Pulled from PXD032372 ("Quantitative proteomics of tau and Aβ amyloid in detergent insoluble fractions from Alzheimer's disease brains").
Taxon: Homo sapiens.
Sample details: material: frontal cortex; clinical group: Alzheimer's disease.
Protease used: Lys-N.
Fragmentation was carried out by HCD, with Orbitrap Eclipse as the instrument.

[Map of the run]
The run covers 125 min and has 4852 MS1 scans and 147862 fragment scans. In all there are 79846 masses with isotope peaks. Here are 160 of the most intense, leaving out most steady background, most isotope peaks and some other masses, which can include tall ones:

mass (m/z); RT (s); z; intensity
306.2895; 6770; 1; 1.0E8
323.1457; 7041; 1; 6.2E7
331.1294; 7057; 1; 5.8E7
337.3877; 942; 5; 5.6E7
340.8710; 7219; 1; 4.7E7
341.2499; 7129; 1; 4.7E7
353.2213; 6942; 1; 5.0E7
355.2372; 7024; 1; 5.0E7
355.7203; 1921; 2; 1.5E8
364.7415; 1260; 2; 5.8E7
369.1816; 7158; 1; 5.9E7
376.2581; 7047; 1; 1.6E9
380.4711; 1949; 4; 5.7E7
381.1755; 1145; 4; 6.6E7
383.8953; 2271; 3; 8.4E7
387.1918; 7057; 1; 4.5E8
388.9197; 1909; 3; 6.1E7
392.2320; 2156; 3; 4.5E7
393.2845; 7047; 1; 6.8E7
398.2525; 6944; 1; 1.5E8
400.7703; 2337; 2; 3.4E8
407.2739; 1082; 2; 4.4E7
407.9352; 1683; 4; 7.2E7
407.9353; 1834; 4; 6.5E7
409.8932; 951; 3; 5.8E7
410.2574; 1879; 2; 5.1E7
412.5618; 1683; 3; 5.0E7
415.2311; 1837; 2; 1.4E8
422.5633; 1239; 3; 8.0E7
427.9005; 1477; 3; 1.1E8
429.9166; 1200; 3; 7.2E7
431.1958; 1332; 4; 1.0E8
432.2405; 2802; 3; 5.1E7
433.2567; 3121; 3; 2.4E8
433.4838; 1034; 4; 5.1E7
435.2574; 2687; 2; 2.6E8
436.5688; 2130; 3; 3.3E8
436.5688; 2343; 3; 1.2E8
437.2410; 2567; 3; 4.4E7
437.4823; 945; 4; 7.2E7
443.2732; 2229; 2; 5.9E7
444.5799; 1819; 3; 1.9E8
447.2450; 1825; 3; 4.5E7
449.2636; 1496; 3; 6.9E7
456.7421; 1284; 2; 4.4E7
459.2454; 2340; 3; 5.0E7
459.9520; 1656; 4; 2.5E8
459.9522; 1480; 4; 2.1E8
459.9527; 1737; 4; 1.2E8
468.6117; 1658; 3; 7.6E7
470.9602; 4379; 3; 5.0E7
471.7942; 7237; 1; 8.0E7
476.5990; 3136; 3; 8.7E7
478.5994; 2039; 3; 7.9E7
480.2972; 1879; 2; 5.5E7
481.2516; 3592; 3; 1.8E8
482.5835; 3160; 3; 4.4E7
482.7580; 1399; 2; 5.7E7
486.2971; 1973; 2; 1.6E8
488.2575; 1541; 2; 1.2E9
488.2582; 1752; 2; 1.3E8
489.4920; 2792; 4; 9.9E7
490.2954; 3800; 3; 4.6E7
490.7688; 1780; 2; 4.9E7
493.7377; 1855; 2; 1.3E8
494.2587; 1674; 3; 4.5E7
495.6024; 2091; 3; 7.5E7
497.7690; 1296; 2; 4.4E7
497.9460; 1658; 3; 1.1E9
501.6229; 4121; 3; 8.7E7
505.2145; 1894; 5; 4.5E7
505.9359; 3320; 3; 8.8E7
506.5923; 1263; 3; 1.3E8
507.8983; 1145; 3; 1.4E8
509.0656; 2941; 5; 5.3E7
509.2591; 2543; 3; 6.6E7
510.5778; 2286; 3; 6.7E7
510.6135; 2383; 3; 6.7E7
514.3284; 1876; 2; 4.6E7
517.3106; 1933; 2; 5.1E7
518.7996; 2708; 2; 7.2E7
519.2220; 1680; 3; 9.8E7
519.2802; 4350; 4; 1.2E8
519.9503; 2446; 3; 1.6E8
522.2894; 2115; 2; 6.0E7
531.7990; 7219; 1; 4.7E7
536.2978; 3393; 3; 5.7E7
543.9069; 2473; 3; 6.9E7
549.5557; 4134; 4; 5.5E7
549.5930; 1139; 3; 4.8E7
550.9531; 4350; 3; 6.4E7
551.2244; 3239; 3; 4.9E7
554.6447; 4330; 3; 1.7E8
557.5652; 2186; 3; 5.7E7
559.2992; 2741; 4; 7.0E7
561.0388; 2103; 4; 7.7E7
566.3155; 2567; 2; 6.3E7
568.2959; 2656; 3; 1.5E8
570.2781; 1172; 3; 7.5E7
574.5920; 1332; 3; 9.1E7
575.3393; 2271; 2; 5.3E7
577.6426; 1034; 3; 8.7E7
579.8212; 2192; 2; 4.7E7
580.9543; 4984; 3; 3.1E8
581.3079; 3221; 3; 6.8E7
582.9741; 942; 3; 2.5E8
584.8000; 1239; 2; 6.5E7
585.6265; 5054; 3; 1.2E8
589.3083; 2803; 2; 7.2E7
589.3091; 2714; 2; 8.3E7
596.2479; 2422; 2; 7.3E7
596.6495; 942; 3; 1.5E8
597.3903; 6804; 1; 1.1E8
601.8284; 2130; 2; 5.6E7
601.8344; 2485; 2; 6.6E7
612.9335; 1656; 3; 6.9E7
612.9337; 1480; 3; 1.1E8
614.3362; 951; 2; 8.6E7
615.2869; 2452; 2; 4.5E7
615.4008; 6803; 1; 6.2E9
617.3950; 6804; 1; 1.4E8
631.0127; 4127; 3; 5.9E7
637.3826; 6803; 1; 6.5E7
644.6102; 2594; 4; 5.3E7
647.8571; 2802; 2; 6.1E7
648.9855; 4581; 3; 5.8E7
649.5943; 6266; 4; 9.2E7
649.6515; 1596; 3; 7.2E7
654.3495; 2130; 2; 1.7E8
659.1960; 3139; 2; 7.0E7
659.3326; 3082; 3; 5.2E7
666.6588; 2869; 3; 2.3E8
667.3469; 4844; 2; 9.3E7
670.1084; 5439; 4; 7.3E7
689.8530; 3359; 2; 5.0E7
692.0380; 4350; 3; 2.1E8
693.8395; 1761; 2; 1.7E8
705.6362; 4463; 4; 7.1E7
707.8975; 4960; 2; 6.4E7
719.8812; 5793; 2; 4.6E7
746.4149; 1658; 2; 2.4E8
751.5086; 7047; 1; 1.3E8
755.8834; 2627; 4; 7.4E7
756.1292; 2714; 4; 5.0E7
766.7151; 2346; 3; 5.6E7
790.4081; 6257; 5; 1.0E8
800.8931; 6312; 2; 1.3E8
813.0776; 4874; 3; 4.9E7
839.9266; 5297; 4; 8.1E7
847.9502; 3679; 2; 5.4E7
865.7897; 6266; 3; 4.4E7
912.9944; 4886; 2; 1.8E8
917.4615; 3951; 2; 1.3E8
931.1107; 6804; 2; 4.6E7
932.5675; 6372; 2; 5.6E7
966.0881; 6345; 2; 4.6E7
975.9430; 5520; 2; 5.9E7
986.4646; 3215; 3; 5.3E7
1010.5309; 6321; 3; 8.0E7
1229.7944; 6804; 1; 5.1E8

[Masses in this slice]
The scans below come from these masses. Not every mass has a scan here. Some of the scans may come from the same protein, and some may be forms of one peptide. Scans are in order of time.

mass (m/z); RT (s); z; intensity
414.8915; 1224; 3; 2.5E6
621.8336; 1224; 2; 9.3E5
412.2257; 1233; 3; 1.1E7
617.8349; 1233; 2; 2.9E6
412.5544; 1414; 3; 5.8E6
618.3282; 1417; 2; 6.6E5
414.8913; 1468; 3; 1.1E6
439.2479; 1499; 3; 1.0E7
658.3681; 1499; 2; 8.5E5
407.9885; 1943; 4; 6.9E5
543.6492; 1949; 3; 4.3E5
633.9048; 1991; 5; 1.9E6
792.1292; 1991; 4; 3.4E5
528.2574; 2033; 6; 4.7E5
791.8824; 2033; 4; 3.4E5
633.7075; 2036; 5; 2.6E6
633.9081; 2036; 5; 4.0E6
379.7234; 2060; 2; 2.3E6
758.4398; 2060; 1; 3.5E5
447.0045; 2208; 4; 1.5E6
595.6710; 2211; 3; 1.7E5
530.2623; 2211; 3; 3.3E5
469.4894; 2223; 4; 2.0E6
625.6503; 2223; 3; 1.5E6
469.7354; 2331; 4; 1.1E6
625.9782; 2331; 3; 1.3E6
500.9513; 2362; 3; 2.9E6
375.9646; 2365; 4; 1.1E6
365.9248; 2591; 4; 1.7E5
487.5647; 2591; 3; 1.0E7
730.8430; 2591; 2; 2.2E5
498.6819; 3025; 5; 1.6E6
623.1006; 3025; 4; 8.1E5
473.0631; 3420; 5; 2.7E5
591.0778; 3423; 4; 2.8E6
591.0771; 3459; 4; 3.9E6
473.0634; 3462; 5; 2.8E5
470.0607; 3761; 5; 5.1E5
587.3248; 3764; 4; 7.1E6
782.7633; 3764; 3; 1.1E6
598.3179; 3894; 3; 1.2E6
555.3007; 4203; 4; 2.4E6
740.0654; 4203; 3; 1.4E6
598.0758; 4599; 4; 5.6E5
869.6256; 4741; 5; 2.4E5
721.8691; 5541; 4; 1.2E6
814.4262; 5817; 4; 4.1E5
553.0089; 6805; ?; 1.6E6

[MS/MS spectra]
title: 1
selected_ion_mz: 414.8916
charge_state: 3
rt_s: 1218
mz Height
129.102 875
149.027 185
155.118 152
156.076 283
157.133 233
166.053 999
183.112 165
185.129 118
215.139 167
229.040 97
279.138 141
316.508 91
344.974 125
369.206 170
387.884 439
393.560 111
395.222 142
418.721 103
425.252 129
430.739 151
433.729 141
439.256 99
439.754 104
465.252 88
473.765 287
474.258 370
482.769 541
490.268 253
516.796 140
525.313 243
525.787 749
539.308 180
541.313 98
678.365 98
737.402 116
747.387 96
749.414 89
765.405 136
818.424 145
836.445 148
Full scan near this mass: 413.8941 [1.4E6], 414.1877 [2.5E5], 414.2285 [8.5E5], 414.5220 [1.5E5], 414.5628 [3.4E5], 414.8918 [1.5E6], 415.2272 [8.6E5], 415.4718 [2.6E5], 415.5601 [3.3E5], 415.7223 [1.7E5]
Proposed peptides:
1. KAIEARHASLM(ox): strong
Protein: Spectrin alpha chain, non-erythrocytic 1 (SPTAN1, Q13813)
Fragment ions: 166.053 = y1 | 279.138 = y2 | 439.256 = b8++ | 482.769 = b9++ | 539.308 = b10++ | 215.139 = y2-CH4SO | 737.402 = y7-CH4SO | 183.112 = b2-NH3 | 395.222 = b7-NH3++ | 430.739 = b8-NH3++ | 473.765 = b9-H2O++ | 474.258 = b9-NH3++ | 393.560 = precursor-CH4SO+++ | 439.754 = b8++ iso1

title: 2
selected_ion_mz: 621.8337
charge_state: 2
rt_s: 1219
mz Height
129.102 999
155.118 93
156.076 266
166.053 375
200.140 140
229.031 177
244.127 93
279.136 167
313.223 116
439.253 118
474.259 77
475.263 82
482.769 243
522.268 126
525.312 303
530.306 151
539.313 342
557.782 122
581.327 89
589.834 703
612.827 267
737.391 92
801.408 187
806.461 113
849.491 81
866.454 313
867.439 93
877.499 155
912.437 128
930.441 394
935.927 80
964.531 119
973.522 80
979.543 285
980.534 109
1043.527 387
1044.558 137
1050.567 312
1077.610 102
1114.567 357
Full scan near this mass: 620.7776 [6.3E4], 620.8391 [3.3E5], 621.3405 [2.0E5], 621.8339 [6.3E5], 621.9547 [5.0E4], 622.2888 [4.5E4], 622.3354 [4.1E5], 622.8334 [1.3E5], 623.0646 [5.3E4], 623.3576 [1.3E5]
Same neutral mass as scan 1, in a different charge state and at about the same time. Shared peaks include scan 1's b8++, b9++, b10++, y1 and y2.
Proposed peptides:
1. KAIEARHASLM(ox): very strong
Protein: Spectrin alpha chain, non-erythrocytic 1 (SPTAN1, Q13813)
Fragment ions: 166.053 = y1 | 279.136 = y2 | 801.408 = y7 | 930.441 = y8 | 1043.527 = y9 | 522.268 = y9++ | 1114.567 = y10 | 557.782 = y10++ | 200.140 = b2 | 313.223 = b3 | 806.461 = b7 | 877.499 = b8 | 439.253 = b8++ | 964.531 = b9 | 482.769 = b9++ | 1077.610 = b10 | 539.313 = b10++ | 912.437 = y8-H2O | 1050.567 = y10-CH4SO | 474.259 = b9-NH3++ | 530.306 = b10-H2O++ | 589.834 = precursor-CH4SO++ | 612.827 = precursor-H2O++

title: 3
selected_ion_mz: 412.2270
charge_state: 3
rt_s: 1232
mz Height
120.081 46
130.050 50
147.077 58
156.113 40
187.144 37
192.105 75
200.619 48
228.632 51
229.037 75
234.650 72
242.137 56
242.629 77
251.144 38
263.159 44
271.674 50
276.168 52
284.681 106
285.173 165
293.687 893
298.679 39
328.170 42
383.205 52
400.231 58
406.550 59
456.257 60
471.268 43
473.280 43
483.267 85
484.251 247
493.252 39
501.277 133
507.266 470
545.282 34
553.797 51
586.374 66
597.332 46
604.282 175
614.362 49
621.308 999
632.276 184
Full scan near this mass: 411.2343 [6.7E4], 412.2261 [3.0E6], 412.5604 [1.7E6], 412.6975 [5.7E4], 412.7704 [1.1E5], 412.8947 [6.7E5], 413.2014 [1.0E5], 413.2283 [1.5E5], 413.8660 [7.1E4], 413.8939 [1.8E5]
Proposed peptides:
1. KRDTINGRFQ: very strong
Protein: Spectrin alpha chain, non-erythrocytic 1 (SPTAN1, Q13813)
Fragment ions: 147.077 = y1 | 507.266 = y4 | 621.308 = y5 | 553.797 = y9++ | 400.231 = b3 | 200.619 = b3++ | 501.277 = b4 | 251.144 = b4++ | 614.362 = b5 | 471.268 = b8++ | 130.050 = y1-NH3 | 604.282 = y5-NH3 | 545.282 = y9-NH3++ | 383.205 = b3-NH3 | 192.105 = b3-NH3++ | 483.267 = b4-H2O | 484.251 = b4-NH3 | 242.137 = b4-H2O++ | 242.629 = b4-NH3++ | 597.332 = b5-NH3 | 298.679 = b5-H2O++ | 473.280 = a4 | 406.550 = precursor-NH3+++ | 120.081 = imm F

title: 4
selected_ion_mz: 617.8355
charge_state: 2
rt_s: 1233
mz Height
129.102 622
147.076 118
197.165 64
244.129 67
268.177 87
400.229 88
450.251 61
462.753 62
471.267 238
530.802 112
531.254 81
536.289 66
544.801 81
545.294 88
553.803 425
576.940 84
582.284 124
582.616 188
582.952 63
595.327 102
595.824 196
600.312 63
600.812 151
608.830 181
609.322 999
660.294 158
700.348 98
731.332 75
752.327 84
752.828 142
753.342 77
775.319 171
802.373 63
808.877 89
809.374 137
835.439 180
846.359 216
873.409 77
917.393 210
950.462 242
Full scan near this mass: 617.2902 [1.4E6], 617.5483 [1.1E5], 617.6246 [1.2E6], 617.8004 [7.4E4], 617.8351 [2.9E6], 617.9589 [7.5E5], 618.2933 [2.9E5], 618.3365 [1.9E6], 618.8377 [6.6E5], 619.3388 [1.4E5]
The same neutral mass as scan 3, in a different charge state and at about the same time. Shared peaks include that scan's b3, b8++ and y1.
Proposed peptides:
1. KRDTINGRFQ: very strong
Protein: Spectrin alpha chain, non-erythrocytic 1 (SPTAN1, Q13813)
Fragment ions: 147.076 = y1 | 835.439 = y7 | 950.462 = y8 | 400.229 = b3 | 471.267 = b8++ | 544.801 = b9++ | 268.177 = b2-NH3 | 462.753 = b8-NH3++ | 536.289 = b9-NH3++ | 608.830 = precursor-H2O++ | 609.322 = precursor-NH3++

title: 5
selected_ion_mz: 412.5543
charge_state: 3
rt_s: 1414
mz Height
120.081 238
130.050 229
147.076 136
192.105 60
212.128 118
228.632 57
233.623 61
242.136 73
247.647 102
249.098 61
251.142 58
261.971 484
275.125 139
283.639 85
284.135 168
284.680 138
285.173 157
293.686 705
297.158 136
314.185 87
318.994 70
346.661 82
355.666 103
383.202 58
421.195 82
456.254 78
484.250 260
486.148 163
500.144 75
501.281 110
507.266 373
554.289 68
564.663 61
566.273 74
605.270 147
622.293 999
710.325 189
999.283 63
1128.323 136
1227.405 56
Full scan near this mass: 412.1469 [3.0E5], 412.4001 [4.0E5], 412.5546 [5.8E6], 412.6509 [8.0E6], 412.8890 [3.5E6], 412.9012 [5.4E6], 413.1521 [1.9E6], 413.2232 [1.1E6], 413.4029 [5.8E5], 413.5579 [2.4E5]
Against scan 3, the neutral mass is about 0.98 Da heavier. Recurring here: scan 3's b4, b4++, y1 and y4. Shifted by that mass: scan 3's y5 to 622.293.
Proposed peptides:
1. KRDTIN(deam)GRFQ: very strong
Protein: Spectrin alpha chain, non-erythrocytic 1 (SPTAN1, Q13813)
Fragment ions: 147.076 = y1 | 507.266 = y4 | 622.293 = y5 | 501.281 = b4 | 251.142 = b4++ | 130.050 = y1-NH3 | 605.270 = y5-NH3 | 383.202 = b3-NH3 | 192.105 = b3-NH3++ | 484.250 = b4-NH3 | 242.136 = b4-H2O++ | 120.081 = imm F

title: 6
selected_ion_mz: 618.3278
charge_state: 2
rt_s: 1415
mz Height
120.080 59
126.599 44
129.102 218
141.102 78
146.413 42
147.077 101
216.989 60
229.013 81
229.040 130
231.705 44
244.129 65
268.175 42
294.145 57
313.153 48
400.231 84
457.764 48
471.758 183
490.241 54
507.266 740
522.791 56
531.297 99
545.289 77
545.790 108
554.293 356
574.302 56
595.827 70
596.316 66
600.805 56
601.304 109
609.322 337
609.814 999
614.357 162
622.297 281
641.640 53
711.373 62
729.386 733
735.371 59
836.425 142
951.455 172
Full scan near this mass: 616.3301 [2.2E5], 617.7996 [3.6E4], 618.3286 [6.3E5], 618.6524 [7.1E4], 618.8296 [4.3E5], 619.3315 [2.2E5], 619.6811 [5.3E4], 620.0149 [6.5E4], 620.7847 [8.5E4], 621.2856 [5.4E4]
Same neutral mass as scan 5, at another charge and at about the same time. The peaks in common include that scan's y1, y4 and y5.
Proposed peptides:
1. KRDTIN(deam)GRFQ: very strong
Protein: Spectrin alpha chain, non-erythrocytic 1 (SPTAN1, Q13813)
Fragment ions: 147.077 = y1 | 294.145 = y2 | 507.266 = y4 | 622.297 = y5 | 735.371 = y6 | 836.425 = y7 | 951.455 = y8 | 400.231 = b3 | 614.357 = b5 | 729.386 = b6 | 471.758 = b8++ | 545.289 = b9++ | 490.241 = y4-NH3 | 268.175 = b2-NH3 | 711.373 = b6-H2O | 609.322 = precursor-H2O++ | 609.814 = precursor-NH3++ | 120.080 = imm F

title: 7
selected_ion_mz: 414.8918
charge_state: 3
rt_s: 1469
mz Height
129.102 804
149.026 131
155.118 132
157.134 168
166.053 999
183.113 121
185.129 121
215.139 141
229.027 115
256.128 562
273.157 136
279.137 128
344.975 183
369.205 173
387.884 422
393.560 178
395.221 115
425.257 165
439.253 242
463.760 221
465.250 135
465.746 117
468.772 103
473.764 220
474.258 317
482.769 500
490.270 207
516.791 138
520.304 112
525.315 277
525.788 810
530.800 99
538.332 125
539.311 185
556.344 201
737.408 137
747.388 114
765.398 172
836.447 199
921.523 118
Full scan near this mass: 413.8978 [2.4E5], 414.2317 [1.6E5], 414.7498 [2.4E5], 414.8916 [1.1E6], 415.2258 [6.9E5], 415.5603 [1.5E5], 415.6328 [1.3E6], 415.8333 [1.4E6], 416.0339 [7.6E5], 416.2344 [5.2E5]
The same precursor as scan 1, but 4 min later. Recurring here: that scan's b8++, b9++, b10++, y1 and y2.
Proposed peptides:
1. KAIEARHASLM(ox): strong
Protein: Spectrin alpha chain, non-erythrocytic 1 (SPTAN1, Q13813)
Fragment ions: 166.053 = y1 | 279.137 = y2 | 439.253 = b8++ | 482.769 = b9++ | 539.311 = b10++ | 215.139 = y2-CH4SO | 737.408 = y7-CH4SO | 183.113 = b2-NH3 | 395.221 = b7-NH3++ | 473.764 = b9-H2O++ | 474.258 = b9-NH3++ | 530.800 = b10-NH3++ | 393.560 = precursor-CH4SO+++

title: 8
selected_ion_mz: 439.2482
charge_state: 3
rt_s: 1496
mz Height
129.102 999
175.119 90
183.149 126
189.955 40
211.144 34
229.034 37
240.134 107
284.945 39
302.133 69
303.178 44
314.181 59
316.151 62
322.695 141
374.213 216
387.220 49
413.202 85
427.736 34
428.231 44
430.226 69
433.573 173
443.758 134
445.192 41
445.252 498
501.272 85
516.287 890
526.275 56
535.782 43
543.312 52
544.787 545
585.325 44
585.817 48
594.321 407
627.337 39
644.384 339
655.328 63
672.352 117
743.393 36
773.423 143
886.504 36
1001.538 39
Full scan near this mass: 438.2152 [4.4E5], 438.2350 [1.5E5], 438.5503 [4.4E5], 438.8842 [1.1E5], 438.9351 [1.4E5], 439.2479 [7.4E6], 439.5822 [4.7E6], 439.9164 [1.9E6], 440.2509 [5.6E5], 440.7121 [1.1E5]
Proposed peptides:
1. KVSDLEKAAAQR: very strong
Protein: Spectrin alpha chain, non-erythrocytic 1 (SPTAN1, Q13813)
Fragment ions: 175.119 = y1 | 303.178 = y2 | 374.213 = y3 | 445.252 = y4 | 516.287 = y5 | 644.384 = y6 | 322.695 = y6++ | 773.423 = y7 | 387.220 = y7++ | 886.504 = y8 | 443.758 = y8++ | 1001.538 = y9 | 501.272 = y9++ | 544.787 = y10++ | 594.321 = y11++ | 430.226 = b4 | 543.312 = b5 | 672.352 = b6 | 314.181 = y6-NH3++ | 535.782 = y10-H2O++ | 211.144 = b2-NH3 | 413.202 = b4-NH3 | 655.328 = b6-NH3 | 427.736 = b8-NH3++ | 433.573 = precursor-NH3+++ | 302.133 = VSD internal | 316.151 = SDL internal | 445.192 = SDLE internal

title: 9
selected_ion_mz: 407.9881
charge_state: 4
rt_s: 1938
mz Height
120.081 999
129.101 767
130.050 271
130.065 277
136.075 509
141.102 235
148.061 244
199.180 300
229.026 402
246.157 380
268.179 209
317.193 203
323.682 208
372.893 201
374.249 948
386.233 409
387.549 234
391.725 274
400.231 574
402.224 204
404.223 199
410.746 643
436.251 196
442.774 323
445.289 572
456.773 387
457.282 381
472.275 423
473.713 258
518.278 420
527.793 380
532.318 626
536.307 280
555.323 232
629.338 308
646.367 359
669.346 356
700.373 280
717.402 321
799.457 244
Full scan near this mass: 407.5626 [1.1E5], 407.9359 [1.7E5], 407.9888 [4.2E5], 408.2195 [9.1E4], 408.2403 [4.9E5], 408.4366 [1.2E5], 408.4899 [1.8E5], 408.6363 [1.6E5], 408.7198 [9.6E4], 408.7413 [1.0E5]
Proposed peptides:
1. KRWSQLLANSAARK: very strong
Protein: Spectrin alpha chain, non-erythrocytic 1 (SPTAN1, Q13813)
Fragment ions: 374.249 = y3 | 445.289 = y4 | 532.318 = y5 | 646.367 = y6 | 323.682 = y6++ | 717.402 = y7 | 536.307 = y10++ | 799.457 = b6 | 400.231 = b6++ | 456.773 = b7++ | 129.101 = y1-H2O | 629.338 = y6-NH3 | 700.373 = y7-NH3 | 268.179 = b2-NH3 | 669.346 = b5-NH3 | 391.725 = b6-NH3++

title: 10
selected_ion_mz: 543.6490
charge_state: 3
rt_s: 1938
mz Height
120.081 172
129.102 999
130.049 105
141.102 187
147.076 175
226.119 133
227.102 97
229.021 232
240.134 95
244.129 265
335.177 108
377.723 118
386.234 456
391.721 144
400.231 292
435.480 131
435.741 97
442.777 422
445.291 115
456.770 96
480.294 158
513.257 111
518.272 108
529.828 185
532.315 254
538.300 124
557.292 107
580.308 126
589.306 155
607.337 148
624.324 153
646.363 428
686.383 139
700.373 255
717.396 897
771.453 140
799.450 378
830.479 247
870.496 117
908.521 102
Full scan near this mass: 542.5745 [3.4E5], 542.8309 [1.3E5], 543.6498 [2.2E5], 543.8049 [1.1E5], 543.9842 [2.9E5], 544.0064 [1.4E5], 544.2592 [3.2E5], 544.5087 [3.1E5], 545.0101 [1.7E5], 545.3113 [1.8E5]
Same neutral mass as scan 9, at another charge and at about the same time. The peaks in common include that scan's b6, b6++, b7++, y4, y5, y6 and y7.
Proposed peptides:
1. KRWSQLLANSAARK: strong
Protein: Spectrin alpha chain, non-erythrocytic 1 (SPTAN1, Q13813)
Fragment ions: 445.291 = y4 | 532.315 = y5 | 646.363 = y6 | 717.396 = y7 | 830.479 = y8 | 686.383 = b5 | 799.450 = b6 | 400.231 = b6++ | 456.770 = b7++ | 129.102 = y1-H2O | 700.373 = y7-NH3 | 335.177 = b5-NH3++ | 391.721 = b6-NH3++ | 771.453 = a6

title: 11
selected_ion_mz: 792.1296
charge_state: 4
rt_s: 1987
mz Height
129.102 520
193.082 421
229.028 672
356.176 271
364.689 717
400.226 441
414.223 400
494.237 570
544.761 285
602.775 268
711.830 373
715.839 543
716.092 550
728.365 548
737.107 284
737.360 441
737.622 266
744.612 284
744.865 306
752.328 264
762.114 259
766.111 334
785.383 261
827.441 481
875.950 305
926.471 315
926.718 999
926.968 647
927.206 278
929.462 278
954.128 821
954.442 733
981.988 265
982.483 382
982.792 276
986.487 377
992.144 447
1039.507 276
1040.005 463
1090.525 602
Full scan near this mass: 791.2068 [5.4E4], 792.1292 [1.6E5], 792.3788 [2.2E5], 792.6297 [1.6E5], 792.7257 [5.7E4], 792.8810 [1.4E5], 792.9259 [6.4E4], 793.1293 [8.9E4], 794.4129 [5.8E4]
Proposed peptides:
1. KDRVNDVC(cam)TN(deam)GQDLIKKNNHHEENISS: strong
Protein: Spectrin alpha chain, non-erythrocytic 1 (SPTAN1, Q13813)
Fragment ions: 193.082 = y2 | 981.988 = y17++ | 1039.507 = y18++ | 400.226 = b3 | 728.365 = b6 | 364.689 = b6++ | 827.441 = b7 | 414.223 = b7++ | 494.237 = b8++ | 544.761 = b9++ | 752.328 = b13++ | 929.462 = b16++ | 954.128 = b24+++ | 356.176 = b6-NH3++ | 982.483 = y17++ iso1 | 1040.005 = y18++ iso1

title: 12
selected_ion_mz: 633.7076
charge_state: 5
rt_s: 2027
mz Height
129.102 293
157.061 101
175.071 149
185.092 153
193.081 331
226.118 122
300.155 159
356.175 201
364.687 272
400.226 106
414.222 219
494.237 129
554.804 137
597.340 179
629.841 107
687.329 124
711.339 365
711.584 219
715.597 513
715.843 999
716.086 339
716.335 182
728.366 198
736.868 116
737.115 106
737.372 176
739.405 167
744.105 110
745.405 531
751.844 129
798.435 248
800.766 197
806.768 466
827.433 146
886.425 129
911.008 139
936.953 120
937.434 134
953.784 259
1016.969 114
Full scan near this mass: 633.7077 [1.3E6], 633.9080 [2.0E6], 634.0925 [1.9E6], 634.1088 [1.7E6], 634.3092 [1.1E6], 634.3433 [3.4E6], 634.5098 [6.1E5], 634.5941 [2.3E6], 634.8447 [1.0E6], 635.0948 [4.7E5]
Compared with scan 11, the neutral mass is about 0.99 Da lighter. Recurring here: scan 11's b3, b6, b6++, b7, b7++, b8++ and y2. Shifted by that mass, divided by the ion's charge: scan 11's b13++ to 751.844, b24+++ to 953.784.
Proposed peptides:
1. KDRVNDVC(cam)TNGQDLIKKNNHHEENISS: strong
Protein: Spectrin alpha chain, non-erythrocytic 1 (SPTAN1, Q13813)
Fragment ions: 193.081 = y2 | 400.226 = b3 | 728.366 = b6 | 364.687 = b6++ | 827.433 = b7 | 414.222 = b7++ | 494.237 = b8++ | 751.844 = b13++ | 953.784 = b24+++ | 175.071 = y2-H2O | 226.118 = b2-H2O | 711.339 = b6-NH3 | 356.175 = b6-NH3++

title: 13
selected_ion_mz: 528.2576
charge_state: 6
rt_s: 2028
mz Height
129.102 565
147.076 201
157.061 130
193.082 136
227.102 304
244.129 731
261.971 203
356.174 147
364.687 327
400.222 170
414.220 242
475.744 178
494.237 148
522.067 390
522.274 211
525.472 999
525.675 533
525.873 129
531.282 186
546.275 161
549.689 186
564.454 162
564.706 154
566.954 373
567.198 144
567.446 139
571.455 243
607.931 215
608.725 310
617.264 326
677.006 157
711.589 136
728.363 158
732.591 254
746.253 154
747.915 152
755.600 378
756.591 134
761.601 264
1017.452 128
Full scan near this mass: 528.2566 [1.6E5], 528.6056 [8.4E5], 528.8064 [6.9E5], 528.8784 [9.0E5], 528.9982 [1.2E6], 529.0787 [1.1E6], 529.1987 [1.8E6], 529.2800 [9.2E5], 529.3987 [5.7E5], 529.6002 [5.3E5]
Same neutral mass as scan 12, at another charge and at about the same time. Recurring here: that scan's b3, b6, b6++, b7++, b8++ and y2.
Proposed peptides:
1. KDRVNDVC(cam)TNGQDLIKKNNHHEENISS: weak
Protein: Spectrin alpha chain, non-erythrocytic 1 (SPTAN1, Q13813), if the peptide is right
Fragment ions: 193.082 = y2 | 244.129 = b2 | 400.222 = b3 | 728.363 = b6 | 364.687 = b6++ | 414.220 = b7++ | 494.237 = b8++ | 227.102 = b2-NH3 | 356.174 = b6-NH3++

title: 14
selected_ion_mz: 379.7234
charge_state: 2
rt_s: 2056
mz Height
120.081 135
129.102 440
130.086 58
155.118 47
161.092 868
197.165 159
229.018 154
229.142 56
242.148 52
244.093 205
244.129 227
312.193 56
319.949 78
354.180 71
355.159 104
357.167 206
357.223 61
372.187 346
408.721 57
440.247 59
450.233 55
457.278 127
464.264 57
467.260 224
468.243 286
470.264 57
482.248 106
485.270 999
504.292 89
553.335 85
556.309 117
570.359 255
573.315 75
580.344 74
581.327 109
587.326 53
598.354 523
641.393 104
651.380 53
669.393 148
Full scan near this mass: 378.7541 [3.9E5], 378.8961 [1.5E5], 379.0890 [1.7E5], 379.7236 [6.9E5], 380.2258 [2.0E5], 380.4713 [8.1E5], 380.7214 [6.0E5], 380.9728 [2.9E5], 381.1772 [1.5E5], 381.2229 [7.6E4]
Proposed peptides:
1. KDQLLAA: strong
Protein: Spectrin alpha chain, non-erythrocytic 1 (SPTAN1, Q13813)
Fragment ions: 161.092 = y2 | 244.129 = b2 | 372.187 = b3 | 485.270 = b4 | 598.354 = b5 | 669.393 = b6 | 354.180 = b3-H2O | 355.159 = b3-NH3 | 467.260 = b4-H2O | 468.243 = b4-NH3 | 580.344 = b5-H2O | 581.327 = b5-NH3 | 651.380 = b6-H2O | 457.278 = a4 | 570.359 = a5 | 641.393 = a6 | 242.148 = QL internal | 244.093 = DQ internal

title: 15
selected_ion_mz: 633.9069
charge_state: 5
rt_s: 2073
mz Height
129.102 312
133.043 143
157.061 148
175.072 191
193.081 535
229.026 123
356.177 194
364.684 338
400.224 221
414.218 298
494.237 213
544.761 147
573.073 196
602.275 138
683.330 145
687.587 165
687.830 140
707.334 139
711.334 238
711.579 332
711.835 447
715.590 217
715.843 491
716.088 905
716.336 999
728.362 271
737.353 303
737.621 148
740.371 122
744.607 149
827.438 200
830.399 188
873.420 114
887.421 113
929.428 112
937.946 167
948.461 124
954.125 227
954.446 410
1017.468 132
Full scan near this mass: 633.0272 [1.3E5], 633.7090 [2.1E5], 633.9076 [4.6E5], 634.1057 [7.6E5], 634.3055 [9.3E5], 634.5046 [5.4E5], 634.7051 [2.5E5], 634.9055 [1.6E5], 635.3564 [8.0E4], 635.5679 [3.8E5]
The same neutral mass as scan 11, at another charge. The peaks in common include that scan's b6, b6++, b7, b7++, b8++, b9++, b24+++ and y2.
Proposed peptides:
1. KDRVNDVC(cam)TN(deam)GQDLIKKNNHHEENISS: moderate
2. KDRVNDVC(cam)TNGQDLIKKNNHHEENISS picked at isotope +1: very weak
Protein: Spectrin alpha chain, non-erythrocytic 1 (SPTAN1, Q13813), if the peptide is right
Fragment ions, taking the likeliest candidate: 193.081 = y2 | 400.224 = b3 | 728.362 = b6 | 364.684 = b6++ | 827.438 = b7 | 414.218 = b7++ | 494.237 = b8++ | 544.761 = b9++ | 602.275 = b10++ | 954.125 = b24+++ | 175.072 = y2-H2O | 711.334 = b6-NH3 | 356.177 = b6-NH3++ | 133.043 = imm C(cam)

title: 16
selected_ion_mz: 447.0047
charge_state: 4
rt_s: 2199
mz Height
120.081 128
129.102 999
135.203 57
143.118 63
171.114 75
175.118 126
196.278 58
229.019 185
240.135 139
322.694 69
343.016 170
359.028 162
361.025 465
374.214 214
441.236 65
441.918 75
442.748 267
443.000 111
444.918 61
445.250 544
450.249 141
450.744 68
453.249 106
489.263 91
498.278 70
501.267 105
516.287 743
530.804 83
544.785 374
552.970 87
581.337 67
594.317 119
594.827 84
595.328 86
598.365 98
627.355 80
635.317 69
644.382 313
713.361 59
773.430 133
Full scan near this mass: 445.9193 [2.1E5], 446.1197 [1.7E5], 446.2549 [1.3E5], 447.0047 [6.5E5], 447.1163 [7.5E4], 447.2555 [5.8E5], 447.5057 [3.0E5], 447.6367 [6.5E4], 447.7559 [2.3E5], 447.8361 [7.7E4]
Relative to scan 8, this peptide measures about 469.27 Da heavier. The peaks in common include that scan's y4, y5, y6, y6++, y7, y9++, y10++ and y11++.
Proposed peptides:
1. KGLNGKVSDLEKAAAQR: very strong
Protein: Spectrin alpha chain, non-erythrocytic 1 (SPTAN1, Q13813)
Fragment ions: 175.118 = y1 | 374.214 = y3 | 445.250 = y4 | 516.287 = y5 | 644.382 = y6 | 322.694 = y6++ | 773.430 = y7 | 501.267 = y9++ | 544.785 = y10++ | 594.317 = y11++ | 552.970 = y16+++ | 598.365 = b6 | 450.249 = b9++ | 627.355 = y6-NH3 | 453.249 = b5-NH3 | 581.337 = b6-NH3 | 498.278 = b10-NH3++ | 442.748 = precursor-NH3++++ | 143.118 = GL-CO internal | 171.114 = GL internal | 443.000 = precursor-NH3++++ iso1

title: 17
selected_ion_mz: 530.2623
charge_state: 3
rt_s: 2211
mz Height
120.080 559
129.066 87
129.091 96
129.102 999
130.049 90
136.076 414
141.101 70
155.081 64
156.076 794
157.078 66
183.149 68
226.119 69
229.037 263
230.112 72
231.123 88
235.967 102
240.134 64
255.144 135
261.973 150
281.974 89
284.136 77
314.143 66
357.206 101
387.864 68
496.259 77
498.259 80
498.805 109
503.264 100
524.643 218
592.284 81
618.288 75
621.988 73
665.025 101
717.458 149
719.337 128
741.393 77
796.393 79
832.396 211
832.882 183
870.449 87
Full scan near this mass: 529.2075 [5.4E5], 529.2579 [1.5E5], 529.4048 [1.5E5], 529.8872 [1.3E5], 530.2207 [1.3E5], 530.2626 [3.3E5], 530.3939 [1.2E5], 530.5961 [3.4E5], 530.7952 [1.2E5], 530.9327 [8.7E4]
Proposed peptides:
1. KKHEAFETDFTVH: very strong
Protein: Spectrin alpha chain, non-erythrocytic 1 (SPTAN1, Q13813)
Fragment ions: 156.076 = y1 | 255.144 = y2 | 503.264 = y4 | 618.288 = y5 | 719.337 = y6 | 129.102 = b2++ | 741.393 = b6 | 870.449 = b7 | 120.080 = imm F | 157.078 = y1 iso1

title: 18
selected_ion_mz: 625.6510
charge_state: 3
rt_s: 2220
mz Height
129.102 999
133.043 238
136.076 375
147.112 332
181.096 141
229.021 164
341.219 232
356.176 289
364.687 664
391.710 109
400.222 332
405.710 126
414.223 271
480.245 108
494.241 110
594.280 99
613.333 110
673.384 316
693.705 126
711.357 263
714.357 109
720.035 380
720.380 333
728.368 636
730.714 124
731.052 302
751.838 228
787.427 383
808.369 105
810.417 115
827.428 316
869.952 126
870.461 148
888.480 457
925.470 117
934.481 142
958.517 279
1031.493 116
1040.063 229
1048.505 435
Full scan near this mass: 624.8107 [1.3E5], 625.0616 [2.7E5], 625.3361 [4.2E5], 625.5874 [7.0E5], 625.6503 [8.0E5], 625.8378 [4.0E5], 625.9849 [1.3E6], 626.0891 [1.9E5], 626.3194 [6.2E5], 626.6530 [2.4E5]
Relative to scan 12, the neutral mass is about 1289.57 Da lighter. The peaks in common include scan 12's b6, b6++, b7, b7++, b8++ and b13++.
Proposed peptides:
1. KDRVNDVC(cam)TNGQDLIK: very strong
Protein: Spectrin alpha chain, non-erythrocytic 1 (SPTAN1, Q13813)
Fragment ions: 147.112 = y1 | 673.384 = y6 | 787.427 = y7 | 888.480 = y8 | 1048.505 = y9 | 613.333 = b5 | 728.368 = b6 | 364.687 = b6++ | 827.428 = b7 | 414.223 = b7++ | 494.241 = b8++ | 751.838 = b13++ | 808.369 = b14++ | 129.102 = y1-H2O | 870.461 = y8-H2O | 1031.493 = y9-NH3 | 356.176 = b6-NH3++ | 810.417 = b7-NH3 | 405.710 = b7-NH3++ | 133.043 = imm C(cam)

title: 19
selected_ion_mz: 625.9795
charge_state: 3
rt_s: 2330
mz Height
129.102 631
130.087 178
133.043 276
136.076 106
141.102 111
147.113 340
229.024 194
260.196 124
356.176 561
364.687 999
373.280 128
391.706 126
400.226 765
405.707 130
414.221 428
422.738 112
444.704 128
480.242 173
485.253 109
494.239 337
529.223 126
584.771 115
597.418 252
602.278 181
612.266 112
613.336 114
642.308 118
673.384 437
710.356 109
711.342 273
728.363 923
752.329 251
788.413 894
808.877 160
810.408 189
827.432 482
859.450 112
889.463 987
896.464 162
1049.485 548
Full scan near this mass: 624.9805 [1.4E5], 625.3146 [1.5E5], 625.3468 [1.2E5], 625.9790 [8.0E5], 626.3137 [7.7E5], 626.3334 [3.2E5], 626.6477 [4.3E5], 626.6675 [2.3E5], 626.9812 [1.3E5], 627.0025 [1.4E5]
Compared with scan 18, this peptide measures about 0.99 Da heavier. The peaks in common include that scan's b5, b6, b6++, b7, b7++, b8++, y1 and y6. Moved by the same mass, divided by the ion's charge: that scan's b13++ to 752.329, b14++ to 808.877, y7 to 788.413, y8 to 889.463, y9 to 1049.485.
Proposed peptides:
1. KDRVNDVC(cam)TN(deam)GQDLIK: very strong
Protein: Spectrin alpha chain, non-erythrocytic 1 (SPTAN1, Q13813)
Fragment ions: 147.113 = y1 | 260.196 = y2 | 373.280 = y3 | 673.384 = y6 | 788.413 = y7 | 889.463 = y8 | 1049.485 = y9 | 400.226 = b3 | 613.336 = b5 | 728.363 = b6 | 364.687 = b6++ | 827.432 = b7 | 414.221 = b7++ | 494.239 = b8++ | 602.278 = b10++ | 752.329 = b13++ | 808.877 = b14++ | 129.102 = y1-H2O | 130.087 = y1-NH3 | 710.356 = b6-H2O | 711.342 = b6-NH3 | 356.176 = b6-NH3++ | 810.408 = b7-NH3 | 405.707 = b7-NH3++ | 133.043 = imm C(cam)

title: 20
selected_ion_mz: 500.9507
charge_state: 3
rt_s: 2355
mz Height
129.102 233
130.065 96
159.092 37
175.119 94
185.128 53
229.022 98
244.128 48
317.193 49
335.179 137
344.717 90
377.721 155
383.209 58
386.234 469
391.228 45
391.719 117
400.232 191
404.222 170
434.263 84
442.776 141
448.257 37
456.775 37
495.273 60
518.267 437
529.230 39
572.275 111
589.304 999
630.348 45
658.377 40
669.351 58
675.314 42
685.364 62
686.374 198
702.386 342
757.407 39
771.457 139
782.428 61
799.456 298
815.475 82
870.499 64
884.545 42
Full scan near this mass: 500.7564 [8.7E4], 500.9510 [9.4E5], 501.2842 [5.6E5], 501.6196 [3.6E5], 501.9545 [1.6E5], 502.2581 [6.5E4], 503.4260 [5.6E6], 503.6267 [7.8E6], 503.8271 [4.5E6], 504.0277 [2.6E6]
Compared with scan 9, the neutral mass is about 128.09 Da lighter. Shared peaks include scan 9's b6, b6++ and b7++. Shifted by that mass: that scan's y4 to 317.193 (y3 here), y5 to 404.222 (y4 here), y6 to 518.267 (y5 here), y7 to 589.304 (y6 here).
Proposed peptides:
1. KRWSQLLANSAAR: very strong
Protein: Spectrin alpha chain, non-erythrocytic 1 (SPTAN1, Q13813)
Fragment ions: 175.119 = y1 | 317.193 = y3 | 404.222 = y4 | 518.267 = y5 | 589.304 = y6 | 702.386 = y7 | 815.475 = y8 | 686.374 = b5 | 799.456 = b6 | 400.232 = b6++ | 456.775 = b7++ | 572.275 = y6-NH3 | 685.364 = y7-NH3 | 669.351 = b5-NH3 | 335.179 = b5-NH3++ | 782.428 = b6-NH3 | 391.228 = b6-H2O++ | 391.719 = b6-NH3++ | 448.257 = b7-NH3++ | 658.377 = a5 | 771.457 = a6 | 495.273 = precursor-NH3+++ | 185.128 = LA internal | 159.092 = imm W

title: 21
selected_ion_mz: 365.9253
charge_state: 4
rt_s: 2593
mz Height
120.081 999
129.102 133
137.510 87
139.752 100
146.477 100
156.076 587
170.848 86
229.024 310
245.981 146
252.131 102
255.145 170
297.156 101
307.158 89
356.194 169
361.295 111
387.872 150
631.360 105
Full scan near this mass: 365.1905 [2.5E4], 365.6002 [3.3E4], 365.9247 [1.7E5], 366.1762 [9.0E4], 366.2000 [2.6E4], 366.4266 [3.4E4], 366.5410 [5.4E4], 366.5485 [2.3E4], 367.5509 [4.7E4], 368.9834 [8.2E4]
Proposed peptides:
1. KHEAFETDFTVH: strong
Protein: Spectrin alpha chain, non-erythrocytic 1 (SPTAN1, Q13813)
Fragment ions: 156.076 = y1 | 255.145 = y2 | 356.194 = y3 | 252.131 = y4++ | 307.158 = b5++ | 120.081 = imm F

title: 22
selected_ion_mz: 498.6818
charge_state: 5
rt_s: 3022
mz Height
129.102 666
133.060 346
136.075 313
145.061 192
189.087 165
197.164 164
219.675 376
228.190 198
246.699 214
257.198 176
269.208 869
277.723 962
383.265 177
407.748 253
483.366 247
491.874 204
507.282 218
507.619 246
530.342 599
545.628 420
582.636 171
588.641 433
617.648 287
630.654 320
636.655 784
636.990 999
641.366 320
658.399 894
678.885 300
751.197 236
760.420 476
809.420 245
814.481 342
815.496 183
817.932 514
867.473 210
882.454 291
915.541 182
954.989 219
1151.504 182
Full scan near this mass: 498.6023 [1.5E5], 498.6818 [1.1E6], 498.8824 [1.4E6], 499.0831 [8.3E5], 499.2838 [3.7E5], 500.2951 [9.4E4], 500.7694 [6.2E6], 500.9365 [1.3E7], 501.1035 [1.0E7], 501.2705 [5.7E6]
Proposed peptides:
1. KKLLVGSEDYGRDLTGVQNLRK: very strong
Protein: Spectrin alpha chain, non-erythrocytic 1 (SPTAN1, Q13813)
Fragment ions: 530.342 = y4 | 658.399 = y5 | 814.481 = y7 | 407.748 = y7++ | 915.541 = y8 | 678.885 = y12++ | 760.420 = y13++ | 507.282 = y13+++ | 817.932 = y14++ | 545.628 = y14+++ | 882.454 = y15++ | 588.641 = y15+++ | 617.648 = y16+++ | 636.655 = y17+++ | 257.198 = b2 | 129.102 = b2++ | 483.366 = b4 | 641.366 = y5-NH3 | 809.420 = y14-NH3++ | 145.061 = GS internal | 383.265 = LLVG internal | 136.075 = imm Y | 507.619 = y13+++ iso1 | 636.990 = y17+++ iso1

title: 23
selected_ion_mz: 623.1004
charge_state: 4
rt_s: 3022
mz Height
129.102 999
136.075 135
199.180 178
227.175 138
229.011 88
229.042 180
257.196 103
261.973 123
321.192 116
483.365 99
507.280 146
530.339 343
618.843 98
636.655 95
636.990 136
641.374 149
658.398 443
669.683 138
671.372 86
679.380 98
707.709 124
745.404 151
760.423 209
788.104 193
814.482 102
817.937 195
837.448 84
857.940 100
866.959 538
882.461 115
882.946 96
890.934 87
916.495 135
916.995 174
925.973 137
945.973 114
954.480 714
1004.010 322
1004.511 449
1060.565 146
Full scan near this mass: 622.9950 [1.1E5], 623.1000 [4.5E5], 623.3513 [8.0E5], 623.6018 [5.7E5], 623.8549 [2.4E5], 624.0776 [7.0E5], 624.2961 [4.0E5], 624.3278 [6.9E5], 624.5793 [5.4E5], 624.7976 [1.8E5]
The same neutral mass as scan 22, in a different charge state and at about the same time. The peaks in common include that scan's y4, y5, y7, y13++, y13+++, y14++, y15++ and y17+++.
Proposed peptides:
1. KKLLVGSEDYGRDLTGVQNLRK: very strong
Protein: Spectrin alpha chain, non-erythrocytic 1 (SPTAN1, Q13813)
Fragment ions: 530.339 = y4 | 658.398 = y5 | 814.482 = y7 | 760.423 = y13++ | 507.280 = y13+++ | 817.937 = y14++ | 882.461 = y15++ | 925.973 = y16++ | 954.480 = y17++ | 636.655 = y17+++ | 1004.010 = y18++ | 669.683 = y18+++ | 1060.565 = y19++ | 257.196 = b2 | 129.102 = b2++ | 483.365 = b4 | 866.959 = b16++ | 916.495 = b17++ | 641.374 = y5-NH3 | 321.192 = y5-NH3++ | 945.973 = y17-NH3++ | 618.843 = precursor-NH3++++ | 199.180 = LL-CO internal | 227.175 = LL internal | 136.075 = imm Y | 636.990 = y17+++ iso1 | 916.995 = b17++ iso1 | 1004.511 = y18++ iso1

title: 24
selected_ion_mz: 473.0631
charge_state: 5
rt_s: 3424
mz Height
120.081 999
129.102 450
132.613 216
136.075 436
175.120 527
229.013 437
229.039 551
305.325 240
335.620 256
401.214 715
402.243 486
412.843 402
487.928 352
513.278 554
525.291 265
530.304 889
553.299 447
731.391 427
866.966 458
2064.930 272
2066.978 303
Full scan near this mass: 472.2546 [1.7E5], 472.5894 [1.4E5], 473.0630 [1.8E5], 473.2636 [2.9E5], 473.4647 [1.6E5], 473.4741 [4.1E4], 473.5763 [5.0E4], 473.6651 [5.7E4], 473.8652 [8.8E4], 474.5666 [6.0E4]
Against scan 23, the neutral mass is about 128.09 Da lighter. Recurring here: that scan's b2++ and b16++. Moved by the same mass: that scan's y4 to 402.243 (y3 here), y5 to 530.304 (y4 here).
Proposed peptides:
1. KKLLVGSEDYGRDLTGVQNLR: strong
Protein: Spectrin alpha chain, non-erythrocytic 1 (SPTAN1, Q13813)
Fragment ions: 175.120 = y1 | 402.243 = y3 | 530.304 = y4 | 129.102 = b2++ | 731.391 = b13++ | 487.928 = b13+++ | 866.966 = b16++ | 513.278 = y4-NH3 | 136.075 = imm Y

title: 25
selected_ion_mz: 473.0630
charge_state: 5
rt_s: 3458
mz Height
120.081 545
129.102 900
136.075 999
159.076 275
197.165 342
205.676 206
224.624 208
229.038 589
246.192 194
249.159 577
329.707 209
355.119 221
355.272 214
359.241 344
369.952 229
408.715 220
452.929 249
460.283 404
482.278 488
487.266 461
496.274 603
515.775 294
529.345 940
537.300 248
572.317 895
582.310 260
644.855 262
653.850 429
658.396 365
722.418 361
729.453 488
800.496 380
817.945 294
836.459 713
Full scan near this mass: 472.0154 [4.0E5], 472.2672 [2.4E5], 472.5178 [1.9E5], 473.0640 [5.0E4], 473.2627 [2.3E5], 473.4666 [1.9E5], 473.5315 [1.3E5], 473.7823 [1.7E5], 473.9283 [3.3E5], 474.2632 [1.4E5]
Against scan 23, this peptide measures about 128.09 Da lighter. The peaks in common include scan 23's y5 and y14++. Shifted by that mass: scan 23's b4 to 355.272 (b3 here).
Proposed peptides:
1. KLLVGSEDYGRDLTGVQNLRK: strong
Protein: Spectrin alpha chain, non-erythrocytic 1 (SPTAN1, Q13813)
Fragment ions: 658.396 = y5 | 329.707 = y5++ | 572.317 = y10++ | 452.929 = y12+++ | 817.945 = y14++ | 355.272 = b3 | 129.102 = y1-H2O | 136.075 = imm Y

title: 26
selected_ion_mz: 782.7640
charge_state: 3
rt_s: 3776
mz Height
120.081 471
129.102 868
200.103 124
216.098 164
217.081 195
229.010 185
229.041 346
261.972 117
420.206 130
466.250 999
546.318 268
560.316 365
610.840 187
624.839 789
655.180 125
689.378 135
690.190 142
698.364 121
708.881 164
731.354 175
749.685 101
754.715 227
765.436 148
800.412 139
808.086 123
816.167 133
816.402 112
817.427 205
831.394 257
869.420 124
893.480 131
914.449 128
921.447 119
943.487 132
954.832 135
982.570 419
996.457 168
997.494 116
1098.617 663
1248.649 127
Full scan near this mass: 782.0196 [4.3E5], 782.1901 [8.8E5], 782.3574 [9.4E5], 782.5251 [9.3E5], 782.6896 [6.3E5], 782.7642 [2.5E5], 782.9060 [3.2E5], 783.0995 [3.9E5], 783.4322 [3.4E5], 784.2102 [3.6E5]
Proposed peptides:
1. KRLEAELAAHEPAIQGVLDTGK: strong
Protein: Spectrin alpha chain, non-erythrocytic 1 (SPTAN1, Q13813)
Fragment ions: 420.206 = y4 | 689.378 = y7 | 817.427 = y8 | 1098.617 = y11 | 982.570 = b9 | 560.316 = b10++ | 1248.649 = b11 | 624.839 = b11++ | 708.881 = b13++ | 765.436 = b14++ | 129.102 = y1-H2O | 800.412 = y8-NH3

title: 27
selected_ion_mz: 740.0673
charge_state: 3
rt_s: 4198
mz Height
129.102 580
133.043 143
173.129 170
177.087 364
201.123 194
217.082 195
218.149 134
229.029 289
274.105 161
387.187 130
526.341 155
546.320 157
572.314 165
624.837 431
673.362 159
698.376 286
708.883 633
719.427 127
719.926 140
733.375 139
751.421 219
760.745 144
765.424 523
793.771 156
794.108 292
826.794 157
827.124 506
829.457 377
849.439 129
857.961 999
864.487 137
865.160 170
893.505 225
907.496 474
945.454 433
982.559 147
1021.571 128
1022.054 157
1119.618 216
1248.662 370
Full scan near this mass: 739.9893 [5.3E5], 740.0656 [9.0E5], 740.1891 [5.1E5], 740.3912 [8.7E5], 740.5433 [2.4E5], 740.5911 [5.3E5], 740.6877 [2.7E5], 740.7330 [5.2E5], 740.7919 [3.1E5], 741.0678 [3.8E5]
Relative to scan 26, this peptide measures about 128.09 Da lighter. The peaks in common include that scan's b9, b11, b11++, b13++ and b14++.
Proposed peptides:
1. KRLEAELAAHEPAIQGVLDTG: very strong
Protein: Spectrin alpha chain, non-erythrocytic 1 (SPTAN1, Q13813)
Fragment ions: 177.087 = y2 | 982.559 = b9 | 1119.618 = b10 | 1248.662 = b11 | 624.837 = b11++ | 673.362 = b12++ | 708.883 = b13++ | 765.424 = b14++ | 829.457 = b15++ | 857.961 = b16++ | 907.496 = b17++ | 274.105 = y3-H2O | 387.187 = y4-H2O | 893.505 = b8-H2O | 849.439 = b16-NH3++ | 217.082 = DT internal

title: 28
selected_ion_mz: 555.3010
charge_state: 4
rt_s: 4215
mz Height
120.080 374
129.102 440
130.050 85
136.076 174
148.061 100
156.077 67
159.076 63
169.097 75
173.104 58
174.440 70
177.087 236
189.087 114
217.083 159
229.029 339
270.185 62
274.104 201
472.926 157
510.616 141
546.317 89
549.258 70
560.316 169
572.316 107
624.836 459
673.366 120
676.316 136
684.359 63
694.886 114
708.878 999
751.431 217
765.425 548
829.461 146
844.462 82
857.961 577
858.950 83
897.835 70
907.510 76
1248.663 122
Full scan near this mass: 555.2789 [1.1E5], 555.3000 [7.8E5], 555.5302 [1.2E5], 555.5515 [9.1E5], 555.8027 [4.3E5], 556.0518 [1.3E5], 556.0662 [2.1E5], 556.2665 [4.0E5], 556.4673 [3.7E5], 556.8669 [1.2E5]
The same neutral mass as scan 27, in a different charge state and at about the same time. The peaks in common include scan 27's b11++, b12++, b13++, b14++, b15++, b16++, b17++ and y2.
Proposed peptides:
1. KRLEAELAAHEPAIQGVLDTG: strong
Protein: Spectrin alpha chain, non-erythrocytic 1 (SPTAN1, Q13813)
Fragment ions: 177.087 = y2 | 560.316 = b10++ | 1248.663 = b11 | 624.836 = b11++ | 673.366 = b12++ | 708.878 = b13++ | 472.926 = b13+++ | 765.425 = b14++ | 510.616 = b14+++ | 829.461 = b15++ | 857.961 = b16++ | 572.316 = b16+++ | 907.510 = b17++ | 159.076 = y2-H2O | 274.104 = y3-H2O | 169.097 = PA internal | 189.087 = DT-CO internal | 217.083 = DT internal

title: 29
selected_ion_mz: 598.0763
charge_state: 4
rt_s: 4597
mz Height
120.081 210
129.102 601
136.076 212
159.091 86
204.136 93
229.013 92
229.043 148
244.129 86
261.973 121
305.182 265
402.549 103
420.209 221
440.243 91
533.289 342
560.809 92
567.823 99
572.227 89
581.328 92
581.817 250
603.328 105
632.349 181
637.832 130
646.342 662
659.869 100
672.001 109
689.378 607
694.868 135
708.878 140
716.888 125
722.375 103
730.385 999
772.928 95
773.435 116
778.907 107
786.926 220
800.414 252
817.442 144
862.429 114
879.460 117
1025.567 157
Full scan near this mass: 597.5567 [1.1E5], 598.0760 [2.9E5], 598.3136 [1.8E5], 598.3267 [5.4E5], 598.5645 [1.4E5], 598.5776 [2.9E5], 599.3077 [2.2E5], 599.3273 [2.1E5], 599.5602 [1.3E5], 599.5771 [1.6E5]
Proposed peptides:
1. (carb)-KRLEAELAAHEPAIQGVLDTGK: very weak
2. K(carb)RLEAELAAHEPAIQGVLDTGK: very weak
Protein: Spectrin alpha chain, non-erythrocytic 1 (SPTAN1, Q13813), if the peptide is right
Fragment ions, taking the likeliest candidate: 204.136 = y2 | 305.182 = y3 | 420.209 = y4 | 533.289 = y5 | 689.378 = y7 | 817.442 = y8 | 1025.567 = b9 | 581.817 = b10++ | 646.342 = b11++ | 694.868 = b12++ | 730.385 = b13++ | 786.926 = b14++ | 879.460 = b16++ | 129.102 = y1-H2O | 800.414 = y8-NH3 | 637.832 = b11-NH3++

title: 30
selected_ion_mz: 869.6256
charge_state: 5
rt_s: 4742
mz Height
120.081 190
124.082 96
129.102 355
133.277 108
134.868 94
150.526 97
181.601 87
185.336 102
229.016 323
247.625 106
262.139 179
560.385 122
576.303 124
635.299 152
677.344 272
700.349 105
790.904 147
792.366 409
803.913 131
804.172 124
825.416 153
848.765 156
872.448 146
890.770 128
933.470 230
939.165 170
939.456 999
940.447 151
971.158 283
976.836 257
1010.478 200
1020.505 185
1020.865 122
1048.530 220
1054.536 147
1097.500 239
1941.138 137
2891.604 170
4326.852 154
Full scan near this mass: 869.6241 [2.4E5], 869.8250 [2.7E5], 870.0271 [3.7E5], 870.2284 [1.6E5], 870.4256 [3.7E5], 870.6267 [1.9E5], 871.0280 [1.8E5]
Proposed peptides:
1. KHQLLEADISAHEDRLKDLNSQADSLMTSSAFDTSQVKD: strong
Protein: Spectrin alpha chain, non-erythrocytic 1 (SPTAN1, Q13813)
Fragment ions: 262.139 = y2 | 576.303 = y5 | 677.344 = y6 | 792.366 = y7 | 939.456 = y8 | 1010.478 = y9 | 1097.500 = y10 | 872.448 = b15++ | 976.836 = b26+++ | 1020.505 = b27+++ | 120.081 = imm F

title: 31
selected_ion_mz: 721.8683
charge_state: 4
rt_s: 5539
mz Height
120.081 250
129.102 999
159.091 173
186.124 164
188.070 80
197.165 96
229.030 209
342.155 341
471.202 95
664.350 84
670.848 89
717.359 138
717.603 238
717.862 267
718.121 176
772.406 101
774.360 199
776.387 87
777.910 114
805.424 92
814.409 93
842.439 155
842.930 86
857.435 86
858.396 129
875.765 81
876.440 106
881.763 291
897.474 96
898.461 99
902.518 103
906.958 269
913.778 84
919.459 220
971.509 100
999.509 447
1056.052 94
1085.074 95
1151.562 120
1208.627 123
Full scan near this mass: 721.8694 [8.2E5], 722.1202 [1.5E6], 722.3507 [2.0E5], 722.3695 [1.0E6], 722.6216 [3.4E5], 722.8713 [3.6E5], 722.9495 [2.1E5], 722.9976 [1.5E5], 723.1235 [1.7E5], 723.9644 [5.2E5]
Proposed peptides:
1. KLSDDNTIGKEEIQQRLAQFVEHW: strong
Protein: Spectrin alpha chain, non-erythrocytic 1 (SPTAN1, Q13813)
Fragment ions: 342.155 = y2 | 471.202 = y3 | 777.910 = y12++ | 842.439 = y13++ | 906.958 = y14++ | 999.509 = y16++ | 1056.052 = y17++ | 814.409 = y20+++ | 881.763 = y22+++ | 919.459 = y23+++ | 774.360 = b7 | 772.406 = b20+++ | 805.424 = b21+++ | 717.359 = precursor-H2O++++ | 186.124 = GK internal | 120.081 = imm F | 159.091 = imm W

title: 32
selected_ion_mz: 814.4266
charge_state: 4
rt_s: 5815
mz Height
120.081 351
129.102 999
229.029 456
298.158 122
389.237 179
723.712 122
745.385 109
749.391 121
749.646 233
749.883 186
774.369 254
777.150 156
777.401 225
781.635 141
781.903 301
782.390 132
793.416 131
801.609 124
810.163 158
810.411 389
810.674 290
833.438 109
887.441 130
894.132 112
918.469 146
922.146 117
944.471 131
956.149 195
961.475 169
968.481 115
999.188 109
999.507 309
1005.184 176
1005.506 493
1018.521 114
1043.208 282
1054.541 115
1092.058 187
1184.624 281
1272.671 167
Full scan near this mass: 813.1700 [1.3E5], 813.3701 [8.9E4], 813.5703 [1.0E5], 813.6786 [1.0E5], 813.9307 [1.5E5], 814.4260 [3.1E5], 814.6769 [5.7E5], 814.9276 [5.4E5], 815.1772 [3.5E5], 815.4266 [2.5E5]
Compared with scan 31, the neutral mass is about 370.23 Da heavier. The peaks in common include that scan's b7. Shifted by that mass, divided by the ion's charge: scan 31's y14++ to 1092.058 (y17++ here), y16++ to 1184.624 (y19++ here), y22+++ to 1005.184 (y25+++ here).
Proposed peptides:
1. KLSDDNTIGKEEIQQRLAQFVEHWKEL: strong
Protein: Spectrin alpha chain, non-erythrocytic 1 (SPTAN1, Q13813)
Fragment ions: 389.237 = y3 | 1092.058 = y17++ | 1184.624 = y19++ | 1005.184 = y25+++ | 774.369 = b7 | 887.441 = b8 | 944.471 = b9 | 894.132 = b23+++ | 956.149 = b24+++ | 833.438 = y13-H2O++ | 1018.521 = y16-H2O++ | 1054.541 = b10-H2O | 777.401 = b14-H2O++ | 810.163 = precursor-NH3++++ | 120.081 = imm F | 810.411 = precursor-NH3++++ iso1

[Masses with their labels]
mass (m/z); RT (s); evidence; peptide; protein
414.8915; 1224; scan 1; KAIEARHASLM(ox); SPTAN1
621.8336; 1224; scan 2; KAIEARHASLM(ox); SPTAN1
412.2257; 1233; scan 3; KRDTINGRFQ; SPTAN1
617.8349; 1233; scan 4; KRDTINGRFQ; SPTAN1
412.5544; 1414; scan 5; KRDTIN(deam)GRFQ; SPTAN1
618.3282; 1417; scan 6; KRDTIN(deam)GRFQ; SPTAN1
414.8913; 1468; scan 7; KAIEARHASLM(ox); SPTAN1
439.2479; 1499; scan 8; KVSDLEKAAAQR; SPTAN1
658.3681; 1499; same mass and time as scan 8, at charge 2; KVSDLEKAAAQR; SPTAN1
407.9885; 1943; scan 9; KRWSQLLANSAARK; SPTAN1
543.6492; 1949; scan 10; KRWSQLLANSAARK; SPTAN1
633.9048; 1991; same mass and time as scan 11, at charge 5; KDRVNDVC(cam)TN(deam)GQDLIKKNNHHEENISS; SPTAN1
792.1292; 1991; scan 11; KDRVNDVC(cam)TN(deam)GQDLIKKNNHHEENISS; SPTAN1
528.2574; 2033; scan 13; KDRVNDVC(cam)TNGQDLIKKNNHHEENISS (uncertain); SPTAN1, if the peptide is right
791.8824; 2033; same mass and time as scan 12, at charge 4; KDRVNDVC(cam)TNGQDLIKKNNHHEENISS; SPTAN1
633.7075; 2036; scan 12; KDRVNDVC(cam)TNGQDLIKKNNHHEENISS; SPTAN1
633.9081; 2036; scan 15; KDRVNDVC(cam)TN(deam)GQDLIKKNNHHEENISS (uncertain); SPTAN1, if the peptide is right
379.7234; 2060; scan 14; KDQLLAA; SPTAN1
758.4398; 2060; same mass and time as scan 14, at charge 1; KDQLLAA; SPTAN1
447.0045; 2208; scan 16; KGLNGKVSDLEKAAAQR; SPTAN1
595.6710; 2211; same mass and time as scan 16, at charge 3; KGLNGKVSDLEKAAAQR; SPTAN1
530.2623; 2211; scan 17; KKHEAFETDFTVH; SPTAN1
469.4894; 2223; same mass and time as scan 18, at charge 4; KDRVNDVC(cam)TNGQDLIK; SPTAN1
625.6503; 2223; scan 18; KDRVNDVC(cam)TNGQDLIK; SPTAN1
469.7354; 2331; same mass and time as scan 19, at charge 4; KDRVNDVC(cam)TN(deam)GQDLIK; SPTAN1
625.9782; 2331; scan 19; KDRVNDVC(cam)TN(deam)GQDLIK; SPTAN1
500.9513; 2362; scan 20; KRWSQLLANSAAR; SPTAN1
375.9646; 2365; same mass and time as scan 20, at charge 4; KRWSQLLANSAAR; SPTAN1
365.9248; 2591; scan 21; KHEAFETDFTVH; SPTAN1
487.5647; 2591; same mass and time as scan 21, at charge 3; KHEAFETDFTVH; SPTAN1
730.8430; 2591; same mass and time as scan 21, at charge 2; KHEAFETDFTVH; SPTAN1
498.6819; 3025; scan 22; KKLLVGSEDYGRDLTGVQNLRK; SPTAN1
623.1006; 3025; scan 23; KKLLVGSEDYGRDLTGVQNLRK; SPTAN1
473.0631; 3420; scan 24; KKLLVGSEDYGRDLTGVQNLR; SPTAN1
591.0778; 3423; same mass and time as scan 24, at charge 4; KKLLVGSEDYGRDLTGVQNLR; SPTAN1
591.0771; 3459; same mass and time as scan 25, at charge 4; KLLVGSEDYGRDLTGVQNLRK; SPTAN1
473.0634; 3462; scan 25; KLLVGSEDYGRDLTGVQNLRK; SPTAN1
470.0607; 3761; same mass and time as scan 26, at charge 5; KRLEAELAAHEPAIQGVLDTGK; SPTAN1
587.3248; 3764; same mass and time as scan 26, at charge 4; KRLEAELAAHEPAIQGVLDTGK; SPTAN1
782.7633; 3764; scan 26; KRLEAELAAHEPAIQGVLDTGK; SPTAN1
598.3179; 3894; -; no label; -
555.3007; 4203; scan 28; KRLEAELAAHEPAIQGVLDTG; SPTAN1
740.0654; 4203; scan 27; KRLEAELAAHEPAIQGVLDTG; SPTAN1
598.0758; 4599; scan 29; (carb)-KRLEAELAAHEPAIQGVLDTGK (only a guess); SPTAN1, if the peptide is right
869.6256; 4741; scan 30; KHQLLEADISAHEDRLKDLNSQADSLMTSSAFDTSQVKD; SPTAN1
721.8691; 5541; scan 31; KLSDDNTIGKEEIQQRLAQFVEHW; SPTAN1
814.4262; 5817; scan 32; KLSDDNTIGKEEIQQRLAQFVEHWKEL; SPTAN1
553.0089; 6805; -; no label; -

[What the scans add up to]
- Scans 1, 2, 3, 4, 5, 6, 7, 8, 9, 10, 11, 12, 14, 16, 17, 18, 19, 20, 21, 22, 23, 24, 25, 26, 27, 28, 30, 31 and 32: 19 peptides of Spectrin alpha chain, non-erythrocytic 1 (SPTAN1, Q13813). These scans cover residues 1699-1747, 1783-1804, 1807-1855, 1910-1949, 1952-1968, 2040-2046 and 2052-2076 of its 2472 residues. Scans 13, 15 and 29 may belong here too.